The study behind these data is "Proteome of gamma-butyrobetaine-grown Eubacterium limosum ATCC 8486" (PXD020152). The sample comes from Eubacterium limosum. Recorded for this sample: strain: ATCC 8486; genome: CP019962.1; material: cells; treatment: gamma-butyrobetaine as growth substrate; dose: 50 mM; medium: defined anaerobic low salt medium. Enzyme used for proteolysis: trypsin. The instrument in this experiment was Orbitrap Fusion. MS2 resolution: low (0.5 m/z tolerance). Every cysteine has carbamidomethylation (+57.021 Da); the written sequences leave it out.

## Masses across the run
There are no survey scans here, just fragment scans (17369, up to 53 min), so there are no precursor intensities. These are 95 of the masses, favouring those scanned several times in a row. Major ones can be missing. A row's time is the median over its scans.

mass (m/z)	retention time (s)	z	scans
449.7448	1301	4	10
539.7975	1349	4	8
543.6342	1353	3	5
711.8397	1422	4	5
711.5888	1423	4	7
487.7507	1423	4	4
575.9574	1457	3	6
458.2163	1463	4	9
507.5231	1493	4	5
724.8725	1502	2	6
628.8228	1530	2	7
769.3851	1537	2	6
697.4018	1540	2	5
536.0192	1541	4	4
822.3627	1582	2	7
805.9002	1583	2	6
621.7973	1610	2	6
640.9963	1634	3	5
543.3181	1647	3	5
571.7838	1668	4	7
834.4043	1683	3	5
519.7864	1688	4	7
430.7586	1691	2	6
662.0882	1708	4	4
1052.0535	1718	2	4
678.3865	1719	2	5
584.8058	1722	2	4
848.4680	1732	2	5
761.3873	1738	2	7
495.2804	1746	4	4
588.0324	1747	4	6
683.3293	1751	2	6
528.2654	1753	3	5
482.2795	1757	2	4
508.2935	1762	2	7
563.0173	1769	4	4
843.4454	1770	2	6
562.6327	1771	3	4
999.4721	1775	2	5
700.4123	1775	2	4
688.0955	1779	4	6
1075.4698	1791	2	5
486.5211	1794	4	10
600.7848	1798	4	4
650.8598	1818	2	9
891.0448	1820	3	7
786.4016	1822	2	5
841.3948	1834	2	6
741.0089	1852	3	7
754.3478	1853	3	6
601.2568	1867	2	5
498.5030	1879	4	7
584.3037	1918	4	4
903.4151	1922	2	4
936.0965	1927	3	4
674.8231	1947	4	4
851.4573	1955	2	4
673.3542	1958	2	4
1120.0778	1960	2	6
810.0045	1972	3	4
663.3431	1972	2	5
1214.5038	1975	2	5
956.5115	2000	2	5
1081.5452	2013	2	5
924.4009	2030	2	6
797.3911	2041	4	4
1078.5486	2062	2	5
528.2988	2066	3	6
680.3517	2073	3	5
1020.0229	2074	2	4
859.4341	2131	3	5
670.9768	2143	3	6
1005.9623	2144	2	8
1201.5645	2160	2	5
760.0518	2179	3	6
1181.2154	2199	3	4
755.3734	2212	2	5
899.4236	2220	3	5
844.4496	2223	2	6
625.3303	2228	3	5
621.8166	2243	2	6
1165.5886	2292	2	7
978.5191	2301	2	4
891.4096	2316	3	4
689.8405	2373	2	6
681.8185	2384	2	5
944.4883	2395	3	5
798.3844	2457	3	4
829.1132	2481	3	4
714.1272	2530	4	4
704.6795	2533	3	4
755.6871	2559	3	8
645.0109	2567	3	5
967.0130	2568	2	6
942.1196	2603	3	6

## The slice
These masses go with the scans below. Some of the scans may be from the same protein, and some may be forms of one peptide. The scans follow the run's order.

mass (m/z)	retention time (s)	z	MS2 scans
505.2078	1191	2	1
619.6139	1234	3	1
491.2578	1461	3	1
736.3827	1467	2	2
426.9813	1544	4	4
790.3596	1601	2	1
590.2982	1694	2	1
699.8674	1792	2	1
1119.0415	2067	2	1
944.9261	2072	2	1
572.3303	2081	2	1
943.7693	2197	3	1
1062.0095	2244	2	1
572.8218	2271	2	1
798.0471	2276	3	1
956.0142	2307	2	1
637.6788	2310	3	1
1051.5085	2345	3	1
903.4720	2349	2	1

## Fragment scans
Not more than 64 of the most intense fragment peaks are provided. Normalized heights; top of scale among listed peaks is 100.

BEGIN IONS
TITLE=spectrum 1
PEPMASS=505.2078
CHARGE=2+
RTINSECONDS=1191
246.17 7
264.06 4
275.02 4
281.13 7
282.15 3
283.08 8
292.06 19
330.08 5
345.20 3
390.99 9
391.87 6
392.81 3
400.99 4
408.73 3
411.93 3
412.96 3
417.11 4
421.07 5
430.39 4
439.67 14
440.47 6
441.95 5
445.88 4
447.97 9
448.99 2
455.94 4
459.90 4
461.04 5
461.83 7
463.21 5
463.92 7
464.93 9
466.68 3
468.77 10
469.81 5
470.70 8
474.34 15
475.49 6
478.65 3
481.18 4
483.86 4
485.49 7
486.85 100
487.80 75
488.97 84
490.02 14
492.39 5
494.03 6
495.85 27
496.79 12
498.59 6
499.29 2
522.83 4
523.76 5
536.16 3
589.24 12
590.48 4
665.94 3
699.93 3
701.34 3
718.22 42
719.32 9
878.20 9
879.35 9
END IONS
ID: MCEDEVAR [0.99]
Protein: Ppx/GppA phosphatase family protein (PTZ04_09785, A0ABT5UNN7)
Ions assigned: 246.17 is y2, 345.20 is y3, 474.34 is y4, 589.24 is y5, 718.22 is y6, 878.20 is y7, 439.67 is y7++, 292.06 is b2, 421.07 is b3, 536.16 is b4, 264.06 is a2, 475.49 is y4 13C, 719.32 is y6 13C

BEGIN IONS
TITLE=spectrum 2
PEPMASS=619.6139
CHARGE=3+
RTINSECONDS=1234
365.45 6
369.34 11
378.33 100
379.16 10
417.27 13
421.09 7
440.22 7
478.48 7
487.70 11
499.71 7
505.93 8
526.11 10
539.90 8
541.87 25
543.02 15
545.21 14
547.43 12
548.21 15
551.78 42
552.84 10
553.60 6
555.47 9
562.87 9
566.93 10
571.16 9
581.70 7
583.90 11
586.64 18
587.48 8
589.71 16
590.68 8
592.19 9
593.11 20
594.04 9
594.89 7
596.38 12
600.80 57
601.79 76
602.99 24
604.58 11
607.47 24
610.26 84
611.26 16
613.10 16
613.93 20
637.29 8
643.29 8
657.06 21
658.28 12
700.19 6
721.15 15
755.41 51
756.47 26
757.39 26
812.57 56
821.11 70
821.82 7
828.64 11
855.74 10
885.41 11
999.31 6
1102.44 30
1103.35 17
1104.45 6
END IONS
ID: SEQNNREDEPLKPDGE [0.99]
Protein: Antiterminator (B2M23_13995, A0AAC9QVP4)
Ions assigned: 417.27 is y4, 545.21 is y5, 755.41 is y7, 378.33 is y7++, 999.31 is y9, 643.29 is y11++, 700.19 is y12++, 821.11 is y14++, 885.41 is y15++, 365.45 is b6++, 1102.44 is b9, 657.06 is b11++, 721.15 is b12++, 855.74 is b15++, 551.78 is b9++ or b14+++, 613.93 is prec-H2O+++, 756.47 is y7 13C, 1103.35 is b9 13C

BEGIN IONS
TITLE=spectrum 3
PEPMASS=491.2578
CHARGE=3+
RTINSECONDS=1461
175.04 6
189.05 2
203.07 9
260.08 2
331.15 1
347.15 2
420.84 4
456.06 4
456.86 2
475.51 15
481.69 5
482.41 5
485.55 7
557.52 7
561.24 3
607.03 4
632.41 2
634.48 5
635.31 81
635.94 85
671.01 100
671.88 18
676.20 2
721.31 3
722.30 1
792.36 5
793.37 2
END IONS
ID: MAGVRPEVAGEIDK [0.90]
Protein: DUF8180 domain-containing protein (B2M23_08430, A0AAC9QTW2)
Ions assigned: 561.24 is y5, 632.41 is y6, 557.52 is y10++, 607.03 is y11++, 635.31 is y12++, 671.01 is y13++, 203.07 is b2, 260.08 is b3, 420.84 is b8++, 475.51 is b10-H2O++, 175.04 is a2, 485.55 is prec-H2O+++

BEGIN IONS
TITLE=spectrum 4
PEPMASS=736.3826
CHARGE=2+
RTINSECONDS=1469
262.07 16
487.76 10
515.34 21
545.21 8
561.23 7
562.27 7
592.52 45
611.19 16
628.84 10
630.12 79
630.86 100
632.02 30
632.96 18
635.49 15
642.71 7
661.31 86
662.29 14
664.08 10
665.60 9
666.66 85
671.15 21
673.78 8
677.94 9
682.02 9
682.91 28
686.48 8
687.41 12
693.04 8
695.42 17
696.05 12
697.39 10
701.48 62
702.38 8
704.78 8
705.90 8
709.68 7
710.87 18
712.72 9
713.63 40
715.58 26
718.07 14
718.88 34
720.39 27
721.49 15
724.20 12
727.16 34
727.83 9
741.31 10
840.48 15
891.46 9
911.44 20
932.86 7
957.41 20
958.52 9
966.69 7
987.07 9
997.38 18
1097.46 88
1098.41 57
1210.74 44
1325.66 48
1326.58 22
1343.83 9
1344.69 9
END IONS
The same neutral mass as scan 3, at another charge and at about the same time. The peaks in common include scan 3's y5, y12++ and y13++.
ID: MAGVRPEVAGEIDK [0.99]
Protein: DUF8180 domain-containing protein (B2M23_08430, A0AAC9QTW2)
Ions assigned: 262.07 is y2, 561.23 is y5, 957.41 is y9, 635.49 is y12++, 671.15 is y13++, 515.34 is b5, 741.31 is b7, 840.48 is b8, 911.44 is b9, 1097.46 is b11, 1210.74 is b12, 1325.66 is b13, 724.20 is b7-NH3, 727.16 is prec-H2O++, 958.52 is y9 13C, 1098.41 is b11 13C, 1326.58 is b13 13C

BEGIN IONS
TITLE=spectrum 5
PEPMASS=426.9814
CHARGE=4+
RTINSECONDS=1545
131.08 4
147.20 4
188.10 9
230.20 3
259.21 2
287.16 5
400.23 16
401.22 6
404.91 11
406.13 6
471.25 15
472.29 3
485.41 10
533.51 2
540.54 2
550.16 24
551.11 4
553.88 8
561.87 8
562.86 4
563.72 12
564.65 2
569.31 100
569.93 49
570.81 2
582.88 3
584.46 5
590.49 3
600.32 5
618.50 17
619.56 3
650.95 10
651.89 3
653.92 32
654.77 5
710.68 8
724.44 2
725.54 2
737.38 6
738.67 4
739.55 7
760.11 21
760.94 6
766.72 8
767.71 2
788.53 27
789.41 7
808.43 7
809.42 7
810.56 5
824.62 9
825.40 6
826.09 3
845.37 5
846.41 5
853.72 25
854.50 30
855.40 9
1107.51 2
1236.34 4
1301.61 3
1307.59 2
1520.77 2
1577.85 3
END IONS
ID: none found

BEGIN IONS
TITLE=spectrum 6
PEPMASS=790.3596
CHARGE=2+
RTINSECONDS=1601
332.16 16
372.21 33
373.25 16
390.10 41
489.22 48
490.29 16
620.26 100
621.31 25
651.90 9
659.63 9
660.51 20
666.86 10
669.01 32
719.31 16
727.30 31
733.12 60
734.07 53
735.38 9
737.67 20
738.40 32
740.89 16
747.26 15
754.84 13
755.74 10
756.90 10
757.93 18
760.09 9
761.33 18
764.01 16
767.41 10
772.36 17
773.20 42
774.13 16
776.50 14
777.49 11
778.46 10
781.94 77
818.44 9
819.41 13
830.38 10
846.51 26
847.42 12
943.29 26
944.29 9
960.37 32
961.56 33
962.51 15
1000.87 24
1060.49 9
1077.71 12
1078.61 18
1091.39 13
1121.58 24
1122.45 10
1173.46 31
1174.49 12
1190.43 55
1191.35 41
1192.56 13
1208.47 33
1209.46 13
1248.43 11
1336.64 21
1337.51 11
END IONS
ID: NEQSCDIIMVQDK [0.99]
Protein: Nitroreductase family protein (B2M23_10825, A0AAC9W3F1)
Ions assigned: 390.10 is y3, 489.22 is y4, 620.26 is y5, 733.12 is y6, 846.51 is y7, 961.56 is y8, 1121.58 is y9, 1208.47 is y10, 1336.64 is y11, 669.01 is y11++, 372.21 is b3, 960.37 is b8, 1091.39 is b9, 1190.43 is b10, 490.29 is y4 13C, 621.31 is y5 13C, 962.51 is y8 13C, 1122.45 is y9 13C, 1191.35 is b10 13C, 1209.46 is y10 13C, 1337.51 is y11 13C

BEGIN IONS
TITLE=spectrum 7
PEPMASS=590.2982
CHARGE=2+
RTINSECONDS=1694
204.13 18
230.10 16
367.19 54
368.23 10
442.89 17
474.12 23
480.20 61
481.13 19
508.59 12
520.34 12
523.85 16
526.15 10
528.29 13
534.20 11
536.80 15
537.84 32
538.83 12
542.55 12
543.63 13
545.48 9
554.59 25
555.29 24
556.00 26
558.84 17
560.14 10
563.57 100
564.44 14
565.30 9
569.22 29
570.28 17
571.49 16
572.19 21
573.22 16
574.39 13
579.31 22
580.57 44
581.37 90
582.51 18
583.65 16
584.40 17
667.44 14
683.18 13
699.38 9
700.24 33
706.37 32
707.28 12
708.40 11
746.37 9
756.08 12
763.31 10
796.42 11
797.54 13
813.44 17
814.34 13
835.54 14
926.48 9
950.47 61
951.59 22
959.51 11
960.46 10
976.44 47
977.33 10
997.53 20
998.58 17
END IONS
ID: NDDEIILYGK [0.99]
Protein: Tagatose-6-phosphate kinase (B2M23_13040, A0AAC9W3S1)
Ions assigned: 204.13 is y2, 367.19 is y3, 480.20 is y4, 706.37 is y6, 835.54 is y7, 950.47 is y8, 230.10 is b2, 474.12 is b4, 700.24 is b6, 813.44 is b7, 976.44 is b8, 569.22 is b5-H2O, 581.37 is prec-H2O++, 368.23 is y3 13C, 481.13 is y4 13C, 707.28 is y6 13C, 951.59 is y8 13C, 977.33 is b8 13C

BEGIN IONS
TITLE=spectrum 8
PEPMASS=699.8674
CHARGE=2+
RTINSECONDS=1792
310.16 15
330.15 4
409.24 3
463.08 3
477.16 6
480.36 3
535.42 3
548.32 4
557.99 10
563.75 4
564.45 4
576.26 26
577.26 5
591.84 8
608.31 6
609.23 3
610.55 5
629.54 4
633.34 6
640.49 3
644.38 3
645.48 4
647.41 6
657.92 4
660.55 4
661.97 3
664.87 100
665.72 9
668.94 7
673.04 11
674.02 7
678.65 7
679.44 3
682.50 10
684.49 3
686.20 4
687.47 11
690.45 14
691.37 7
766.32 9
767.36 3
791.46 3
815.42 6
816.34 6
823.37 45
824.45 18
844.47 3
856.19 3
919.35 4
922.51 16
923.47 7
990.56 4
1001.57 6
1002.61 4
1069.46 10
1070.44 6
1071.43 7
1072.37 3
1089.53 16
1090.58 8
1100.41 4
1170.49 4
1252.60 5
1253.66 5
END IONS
ID: TDIFVGASQAVYK [0.99]
Protein: Ppx/GppA phosphatase family protein (PTZ04_09785, A0ABT5UNN7)
Ions assigned: 310.16 is y2, 409.24 is y3, 480.36 is y4, 608.31 is y5, 766.32 is y7, 823.37 is y8, 922.51 is y9, 1069.46 is y10, 591.84 is y11++, 330.15 is b3, 477.16 is b4, 576.26 is b5, 633.34 is b6, 791.46 is b8, 919.35 is b9, 990.56 is b10, 1089.53 is b11, 1252.60 is b12, 1071.43 is b11-H2O, 548.32 is a5, 577.26 is b5 13C, 609.23 is y5 13C, 767.36 is y7 13C, 824.45 is y8 13C, 923.47 is y9 13C, 1070.44 is y10 13C, 1072.37 is b11-H2O 13C, 1090.58 is b11 13C, 1253.66 is b12 13C

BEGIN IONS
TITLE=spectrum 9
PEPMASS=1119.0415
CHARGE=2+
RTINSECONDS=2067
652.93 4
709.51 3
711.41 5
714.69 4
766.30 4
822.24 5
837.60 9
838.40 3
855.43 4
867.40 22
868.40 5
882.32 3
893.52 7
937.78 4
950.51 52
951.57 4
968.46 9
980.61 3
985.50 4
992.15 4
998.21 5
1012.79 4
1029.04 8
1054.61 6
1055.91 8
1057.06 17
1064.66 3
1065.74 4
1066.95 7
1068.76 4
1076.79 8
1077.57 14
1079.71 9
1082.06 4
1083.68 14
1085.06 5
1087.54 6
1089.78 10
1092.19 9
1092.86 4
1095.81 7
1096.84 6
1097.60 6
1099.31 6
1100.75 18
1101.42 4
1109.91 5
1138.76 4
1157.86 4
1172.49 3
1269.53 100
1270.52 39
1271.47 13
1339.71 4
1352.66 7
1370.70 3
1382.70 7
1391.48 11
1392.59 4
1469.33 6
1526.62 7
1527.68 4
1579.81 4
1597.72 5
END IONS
ID: AGDVLALAGSIPSSMPSDTYER [0.99]
Protein: Tagatose-6-phosphate kinase (B2M23_13040, A0AAC9W3S1)
Ions assigned: 867.40 is y7, 1172.49 is y10, 1269.53 is y11, 1382.70 is y12, 1526.62 is y14, 1597.72 is y15, 1083.68 is y21++, 711.41 is b8, 855.43 is b10, 968.46 is b11, 1370.70 is b15, 950.51 is b11-H2O, 1352.66 is b15-H2O, 868.40 is y7 13C, 951.57 is b11-H2O 13C, 1270.52 is y11 13C, 1527.68 is y14 13C

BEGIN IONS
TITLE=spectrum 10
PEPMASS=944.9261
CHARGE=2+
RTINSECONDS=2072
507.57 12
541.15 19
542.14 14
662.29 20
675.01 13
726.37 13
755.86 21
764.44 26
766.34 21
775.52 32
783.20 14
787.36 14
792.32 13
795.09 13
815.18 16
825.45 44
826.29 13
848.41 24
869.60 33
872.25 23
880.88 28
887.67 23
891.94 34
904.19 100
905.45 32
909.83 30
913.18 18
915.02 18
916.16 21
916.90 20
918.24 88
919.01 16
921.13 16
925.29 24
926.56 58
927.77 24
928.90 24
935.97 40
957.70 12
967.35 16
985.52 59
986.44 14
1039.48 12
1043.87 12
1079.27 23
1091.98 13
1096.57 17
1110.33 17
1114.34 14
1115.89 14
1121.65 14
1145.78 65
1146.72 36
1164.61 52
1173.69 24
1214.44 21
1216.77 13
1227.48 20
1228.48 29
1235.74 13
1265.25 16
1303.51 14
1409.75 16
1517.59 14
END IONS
ID: DFGCSSAFIEIDN(deam)GLSR [0.90]
Protein: Tagatose-6-phosphate kinase (B2M23_13040, A0AAC9W3S1)
Ions assigned: 662.29 is y6, 775.52 is y7, 904.19 is y8, 1164.61 is y10, 1235.74 is y11, 1409.75 is y13, 887.67 is y16++, 872.25 is b8, 985.52 is b9, 1114.34 is b10, 1227.48 is b11, 967.35 is b9-H2O, 1096.57 is b10-H2O, 935.97 is prec-H2O++, 986.44 is b9 13C

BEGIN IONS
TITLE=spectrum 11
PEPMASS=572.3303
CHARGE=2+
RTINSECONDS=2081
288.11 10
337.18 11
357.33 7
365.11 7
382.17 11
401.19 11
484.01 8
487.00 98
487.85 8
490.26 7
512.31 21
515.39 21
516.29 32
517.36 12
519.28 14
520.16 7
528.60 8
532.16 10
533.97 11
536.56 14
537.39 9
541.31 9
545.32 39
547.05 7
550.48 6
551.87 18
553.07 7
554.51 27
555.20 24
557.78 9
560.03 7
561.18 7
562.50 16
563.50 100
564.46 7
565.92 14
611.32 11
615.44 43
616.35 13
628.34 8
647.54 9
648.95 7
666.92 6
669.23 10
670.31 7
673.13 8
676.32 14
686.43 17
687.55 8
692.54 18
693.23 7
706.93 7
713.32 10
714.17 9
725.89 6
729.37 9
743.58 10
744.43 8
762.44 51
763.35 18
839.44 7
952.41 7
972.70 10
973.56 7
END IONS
ID: NGPIFVDLIR [0.99]
Protein: Ppx/GppA phosphatase family protein (PTZ04_09785, A0ABT5UNN7)
Ions assigned: 288.11 is y2, 401.19 is y3, 516.29 is y4, 615.44 is y5, 762.44 is y6, 972.70 is y8, 487.00 is y8++, 515.39 is y9++, 382.17 is b4, 628.34 is b6, 365.11 is b4-NH3, 512.31 is b5-NH3, 611.32 is b6-NH3, 839.44 is b8-NH3, 952.41 is b9-NH3, 563.50 is prec-H2O++, 517.36 is y4 13C, 616.35 is y5 13C, 763.35 is y6 13C, 973.56 is y8 13C

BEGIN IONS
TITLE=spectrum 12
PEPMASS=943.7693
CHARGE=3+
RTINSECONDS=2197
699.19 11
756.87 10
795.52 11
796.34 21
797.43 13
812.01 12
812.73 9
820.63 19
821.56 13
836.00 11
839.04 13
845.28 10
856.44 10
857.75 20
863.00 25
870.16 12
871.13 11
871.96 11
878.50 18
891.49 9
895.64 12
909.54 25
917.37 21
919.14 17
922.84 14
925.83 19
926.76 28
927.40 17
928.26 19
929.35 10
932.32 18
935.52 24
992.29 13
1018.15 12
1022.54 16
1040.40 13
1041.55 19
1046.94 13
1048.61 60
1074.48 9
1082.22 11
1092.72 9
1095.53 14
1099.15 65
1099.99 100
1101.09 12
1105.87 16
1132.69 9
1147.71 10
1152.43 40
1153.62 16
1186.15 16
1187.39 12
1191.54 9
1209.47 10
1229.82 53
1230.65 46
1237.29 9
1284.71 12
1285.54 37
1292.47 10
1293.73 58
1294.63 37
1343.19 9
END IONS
ID: NEQSCDIIMVQDKDLLMEMNAGFK [0.99]
Protein: Nitroreductase family protein (B2M23_10825, A0AAC9W3F1)
Ions assigned: 796.34 is y7, 927.40 is y8, 1040.40 is y9, 699.19 is y12++, 820.63 is y14++, 870.16 is y15++, 935.52 is y16++, 992.29 is y17++, 1048.61 is y18++, 1186.15 is y20++, 1229.82 is y21++, 1293.73 is y22++, 839.04 is b14++, 895.64 is b15++, 1082.22 is b18++, 1147.71 is b19++, 797.43 is y7 13C

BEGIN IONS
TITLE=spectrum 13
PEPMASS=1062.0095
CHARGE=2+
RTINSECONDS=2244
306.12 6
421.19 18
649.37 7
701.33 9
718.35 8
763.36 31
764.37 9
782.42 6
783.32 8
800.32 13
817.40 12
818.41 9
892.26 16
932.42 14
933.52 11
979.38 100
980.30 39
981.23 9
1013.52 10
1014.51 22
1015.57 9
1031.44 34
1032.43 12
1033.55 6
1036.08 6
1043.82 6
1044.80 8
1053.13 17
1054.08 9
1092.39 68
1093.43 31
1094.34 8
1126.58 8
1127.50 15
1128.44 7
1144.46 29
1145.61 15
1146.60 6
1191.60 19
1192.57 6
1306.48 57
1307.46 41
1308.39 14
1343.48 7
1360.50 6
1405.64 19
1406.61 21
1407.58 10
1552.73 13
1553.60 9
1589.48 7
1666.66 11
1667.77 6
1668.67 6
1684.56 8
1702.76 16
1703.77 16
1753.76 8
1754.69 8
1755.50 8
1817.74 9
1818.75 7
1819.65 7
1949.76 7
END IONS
ID: AGQLSNFVDVLSENDIDMR [0.99]
Protein: Acetolactate synthase (B2M23_11520, A0A6N3FA18)
Ions assigned: 306.12 is y2, 421.19 is y3, 649.37 is y5, 763.36 is y6, 892.26 is y7, 979.38 is y8, 1092.39 is y9, 1191.60 is y10, 1306.48 is y11, 1405.64 is y12, 1552.73 is y13, 1666.66 is y14, 1753.76 is y15, 718.35 is b7, 817.40 is b8, 932.42 is b9, 1031.44 is b10, 1144.46 is b11, 1360.50 is b13, 1702.76 is b16, 1817.74 is b17, 701.33 is b7-NH3, 800.32 is b8-NH3, 1013.52 is b10-H2O, 1014.51 is b10-NH3, 1126.58 is b11-H2O, 1127.50 is b11-NH3, 1343.48 is b13-NH3, 1053.13 is prec-H2O++, 764.37 is y6 13C, 933.52 is b9 13C, 980.30 is y8 13C, 1015.57 is b10-NH3 13C, 1032.43 is b10 13C, 1093.43 is y9 13C, 1128.44 is b11-NH3 13C, 1145.61 is b11 13C, 1192.57 is y10 13C, 1307.46 is y11 13C, 1553.60 is y13 13C, 1667.77 is y14 13C, 1703.77 is b16 13C, 1754.69 is y15 13C, 1818.75 is b17 13C

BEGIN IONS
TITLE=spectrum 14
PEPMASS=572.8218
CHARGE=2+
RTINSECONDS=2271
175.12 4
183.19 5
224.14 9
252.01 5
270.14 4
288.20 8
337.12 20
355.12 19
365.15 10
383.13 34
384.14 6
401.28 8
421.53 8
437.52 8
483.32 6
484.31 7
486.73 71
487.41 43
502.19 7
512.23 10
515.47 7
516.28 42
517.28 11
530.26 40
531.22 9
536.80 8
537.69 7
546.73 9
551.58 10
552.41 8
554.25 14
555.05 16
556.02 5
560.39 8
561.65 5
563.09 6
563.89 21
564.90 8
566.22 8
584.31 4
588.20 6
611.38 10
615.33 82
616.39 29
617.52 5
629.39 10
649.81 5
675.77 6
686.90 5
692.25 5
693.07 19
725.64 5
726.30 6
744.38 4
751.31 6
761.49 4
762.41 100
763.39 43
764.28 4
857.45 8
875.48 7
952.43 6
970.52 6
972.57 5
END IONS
Compared with scan 11, this peptide measures about 0.98 Da heavier. Shared peaks include that scan's y2, y3, y4, y5, y6, y8, y8++ and y9++.
ID: N(deam)GPIFVDLIR [0.99]
Protein: Ppx/GppA phosphatase family protein (PTZ04_09785, A0ABT5UNN7)
Ions assigned: 175.12 is y1, 288.20 is y2, 401.28 is y3, 516.28 is y4, 615.33 is y5, 762.41 is y6, 875.48 is y7, 972.57 is y8, 486.73 is y8++, 515.47 is y9++, 383.13 is b4, 530.26 is b5, 629.39 is b6, 970.52 is b9, 252.01 is b3-H2O, 365.15 is b4-H2O, 512.23 is b5-H2O, 611.38 is b6-H2O, 726.30 is b7-H2O, 952.43 is b9-H2O, 355.12 is a4, 502.19 is a5, 563.89 is prec-H2O++, 517.28 is y4 13C, 531.22 is b5 13C, 616.39 is y5 13C, 763.39 is y6 13C

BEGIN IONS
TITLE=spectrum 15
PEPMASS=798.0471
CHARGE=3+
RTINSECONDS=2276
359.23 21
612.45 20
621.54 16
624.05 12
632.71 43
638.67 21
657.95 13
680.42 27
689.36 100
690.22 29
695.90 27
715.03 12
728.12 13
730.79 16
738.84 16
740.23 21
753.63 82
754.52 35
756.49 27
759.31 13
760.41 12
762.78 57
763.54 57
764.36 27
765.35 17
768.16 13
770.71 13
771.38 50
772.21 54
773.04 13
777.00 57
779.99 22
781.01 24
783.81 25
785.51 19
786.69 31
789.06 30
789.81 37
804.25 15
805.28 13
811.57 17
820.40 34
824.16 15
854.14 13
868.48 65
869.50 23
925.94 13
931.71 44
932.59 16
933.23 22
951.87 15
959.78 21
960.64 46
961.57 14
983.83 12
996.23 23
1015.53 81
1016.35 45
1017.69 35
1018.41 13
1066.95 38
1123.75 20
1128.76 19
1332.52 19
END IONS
ID: no confident match

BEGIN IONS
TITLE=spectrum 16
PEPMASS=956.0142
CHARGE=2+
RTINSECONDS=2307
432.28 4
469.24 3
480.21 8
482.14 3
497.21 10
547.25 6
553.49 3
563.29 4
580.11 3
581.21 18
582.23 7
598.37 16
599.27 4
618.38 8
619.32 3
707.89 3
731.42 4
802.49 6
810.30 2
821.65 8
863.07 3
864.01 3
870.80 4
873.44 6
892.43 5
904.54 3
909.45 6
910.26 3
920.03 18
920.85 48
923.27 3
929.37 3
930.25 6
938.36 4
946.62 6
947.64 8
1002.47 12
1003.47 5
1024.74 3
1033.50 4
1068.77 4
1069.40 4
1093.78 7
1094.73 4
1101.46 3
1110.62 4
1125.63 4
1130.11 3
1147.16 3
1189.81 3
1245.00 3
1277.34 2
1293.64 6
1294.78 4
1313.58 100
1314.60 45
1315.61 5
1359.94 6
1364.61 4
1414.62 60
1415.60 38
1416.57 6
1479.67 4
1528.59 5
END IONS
ID: GLVNITPDVEAALADSGIR [0.99]
Protein: Secondary thiamine-phosphate synthase enzyme (B2M23_17430, A0AAC9QWS2)
Ions assigned: 432.28 is y4, 547.25 is y5, 618.38 is y6, 731.42 is y7, 802.49 is y8, 873.44 is y9, 1002.47 is y10, 1101.46 is y11, 1313.58 is y13, 1414.62 is y14, 707.89 is y14++, 497.21 is b5, 598.37 is b6, 810.30 is b8, 909.45 is b9, 1293.64 is b13, 1364.61 is b14, 1479.67 is b15, 480.21 is b5-NH3, 581.21 is b6-NH3, 892.43 is b9-NH3, 469.24 is a5, 582.23 is b6-NH3 13C, 599.27 is b6 13C, 619.32 is y6 13C, 910.26 is b9 13C, 1003.47 is y10 13C, 1294.78 is b13 13C, 1314.60 is y13 13C, 1415.60 is y14 13C

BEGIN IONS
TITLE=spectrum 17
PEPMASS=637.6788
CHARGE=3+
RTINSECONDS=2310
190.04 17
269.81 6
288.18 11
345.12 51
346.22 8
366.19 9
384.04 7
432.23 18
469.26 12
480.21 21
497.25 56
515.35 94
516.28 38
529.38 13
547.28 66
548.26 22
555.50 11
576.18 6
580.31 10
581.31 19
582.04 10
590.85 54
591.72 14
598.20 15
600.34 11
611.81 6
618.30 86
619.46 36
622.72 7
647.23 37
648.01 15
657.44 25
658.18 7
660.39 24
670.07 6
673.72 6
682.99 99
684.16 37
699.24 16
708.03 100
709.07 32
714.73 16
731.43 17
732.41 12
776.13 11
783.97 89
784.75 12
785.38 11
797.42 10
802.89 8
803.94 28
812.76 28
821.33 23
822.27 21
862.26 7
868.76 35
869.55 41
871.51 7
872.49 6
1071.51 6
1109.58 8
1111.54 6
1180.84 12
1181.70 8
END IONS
The same neutral mass as scan 16, in a different charge state and at about the same time. The peaks in common include scan 16's b5, b6, y4, y5, y6, y7 and y14++.
ID: GLVNITPDVEAALADSGIR [0.99]
Protein: Secondary thiamine-phosphate synthase enzyme (B2M23_17430, A0AAC9QWS2)
Ions assigned: 288.18 is y2, 345.12 is y3, 432.23 is y4, 547.28 is y5, 618.30 is y6, 731.43 is y7, 657.44 is y13++, 708.03 is y14++, 821.33 is y16++, 384.04 is b4, 497.25 is b5, 598.20 is b6, 1109.58 is b11, 555.50 is b11++, 590.85 is b12++, 647.23 is b13++, 682.99 is b14++, 783.97 is b16++, 868.76 is b18++, 785.38 is y8-NH3, 480.21 is b5-NH3, 580.31 is b6-H2O, 581.31 is b6-NH3, 582.04 is b12-H2O++, 673.72 is b14-H2O++, 469.26 is a5, 366.19 is b4-H2O or y7++, 548.26 is y5 13C, 619.46 is y6 13C

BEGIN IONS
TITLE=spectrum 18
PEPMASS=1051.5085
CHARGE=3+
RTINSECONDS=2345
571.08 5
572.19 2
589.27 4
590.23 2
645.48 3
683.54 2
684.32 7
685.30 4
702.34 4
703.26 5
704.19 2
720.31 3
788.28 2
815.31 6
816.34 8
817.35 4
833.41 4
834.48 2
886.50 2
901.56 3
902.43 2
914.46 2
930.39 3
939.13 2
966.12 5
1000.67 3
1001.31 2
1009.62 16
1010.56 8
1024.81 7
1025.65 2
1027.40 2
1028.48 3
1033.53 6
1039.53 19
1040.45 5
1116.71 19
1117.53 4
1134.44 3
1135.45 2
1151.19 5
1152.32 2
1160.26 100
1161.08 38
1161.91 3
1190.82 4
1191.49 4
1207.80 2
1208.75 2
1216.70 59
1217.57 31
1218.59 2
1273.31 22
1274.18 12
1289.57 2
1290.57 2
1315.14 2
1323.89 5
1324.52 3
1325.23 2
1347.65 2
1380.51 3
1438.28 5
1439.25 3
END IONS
ID: unassigned

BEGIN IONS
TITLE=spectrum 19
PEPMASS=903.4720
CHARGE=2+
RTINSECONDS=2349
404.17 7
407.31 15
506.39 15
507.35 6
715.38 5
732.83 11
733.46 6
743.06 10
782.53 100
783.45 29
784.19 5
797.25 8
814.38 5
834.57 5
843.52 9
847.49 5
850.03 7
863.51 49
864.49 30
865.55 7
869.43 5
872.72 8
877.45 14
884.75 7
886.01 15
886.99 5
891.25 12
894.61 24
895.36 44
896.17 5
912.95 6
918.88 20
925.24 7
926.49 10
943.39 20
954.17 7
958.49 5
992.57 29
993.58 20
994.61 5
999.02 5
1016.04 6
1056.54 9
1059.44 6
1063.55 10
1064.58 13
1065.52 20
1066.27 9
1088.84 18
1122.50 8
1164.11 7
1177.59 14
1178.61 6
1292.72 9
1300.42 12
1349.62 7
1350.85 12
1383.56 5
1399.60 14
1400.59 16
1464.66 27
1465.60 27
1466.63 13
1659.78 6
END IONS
ID: IEVN(deam)GDNAEPLFVFLK [0.95]
Protein: Glutathione peroxidase (PTZ04_10935, A0ABT5UP89)
Ions assigned: 407.31 is y3, 506.39 is y4, 863.51 is y7, 992.57 is y8, 1063.55 is y9, 1177.59 is y10, 1292.72 is y11, 1349.62 is y12, 1464.66 is y13, 732.83 is y13++, 782.53 is y14++, 814.38 is b8, 943.39 is b9, 1399.60 is b13, 1659.78 is b15, 797.25 is b8-NH3, 925.24 is b9-H2O, 715.38 is a7, 894.61 is prec-H2O++, 895.36 is prec-NH3++, 507.35 is y4 13C, 864.49 is y7 13C, 993.58 is y8 13C, 1178.61 is y10 13C, 1465.60 is y13 13C

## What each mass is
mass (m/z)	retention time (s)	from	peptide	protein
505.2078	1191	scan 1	MCEDEVAR	Ppx/GppA phosphatase family protein (A0ABT5UNN7)
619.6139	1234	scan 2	SEQNNREDEPLKPDGE	Antiterminator (A0AAC9QVP4)
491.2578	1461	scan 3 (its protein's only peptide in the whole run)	MAGVRPEVAGEIDK	DUF8180 domain-containing protein (A0AAC9QTW2) (rests on one peptide)
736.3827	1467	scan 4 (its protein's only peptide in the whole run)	MAGVRPEVAGEIDK	DUF8180 domain-containing protein (A0AAC9QTW2) (rests on one peptide)
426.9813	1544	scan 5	no label	-
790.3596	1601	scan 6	NEQSCDIIMVQDK	Nitroreductase family protein (A0AAC9W3F1)
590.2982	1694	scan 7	NDDEIILYGK	Tagatose-6-phosphate kinase (A0AAC9W3S1)
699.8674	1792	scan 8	TDIFVGASQAVYK	Ppx/GppA phosphatase family protein (A0ABT5UNN7)
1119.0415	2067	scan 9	AGDVLALAGSIPSSMPSDTYER	Tagatose-6-phosphate kinase (A0AAC9W3S1)
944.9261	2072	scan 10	DFGCSSAFIEIDN(deam)GLSR	Tagatose-6-phosphate kinase (A0AAC9W3S1)
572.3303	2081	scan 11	NGPIFVDLIR	Ppx/GppA phosphatase family protein (A0ABT5UNN7)
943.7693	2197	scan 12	NEQSCDIIMVQDKDLLMEMNAGFK	Nitroreductase family protein (A0AAC9W3F1)
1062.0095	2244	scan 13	AGQLSNFVDVLSENDIDMR	Acetolactate synthase (A0A6N3FA18)
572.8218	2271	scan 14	N(deam)GPIFVDLIR	Ppx/GppA phosphatase family protein (A0ABT5UNN7)
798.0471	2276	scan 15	no label	-
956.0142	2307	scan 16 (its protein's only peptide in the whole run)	GLVNITPDVEAALADSGIR	Secondary thiamine-phosphate synthase enzyme (A0AAC9QWS2) (rests on one peptide)
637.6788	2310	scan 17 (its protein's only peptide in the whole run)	GLVNITPDVEAALADSGIR	Secondary thiamine-phosphate synthase enzyme (A0AAC9QWS2) (rests on one peptide)
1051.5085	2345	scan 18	no label	-
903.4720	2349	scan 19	IEVN(deam)GDNAEPLFVFLK	Glutathione peroxidase (A0ABT5UP89)

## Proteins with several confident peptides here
- Scans 1, 8, 11 and 14: 3 peptides of Ppx/GppA phosphatase family protein (PTZ04_09785, A0ABT5UNN7). These scans cover residues 90-99, 234-241 and 265-277 of its 509 residues.
- Scans 6 and 12: 2 peptides of Nitroreductase family protein (B2M23_10825, A0AAC9W3F1). These scans cover residues 49-72 of its 188 residues.
- Scans 7, 9 and 10: 3 peptides of Tagatose-6-phosphate kinase (B2M23_13040, A0AAC9W3S1). These scans cover residues 73-89, 126-147 and 196-205 of its 300 residues.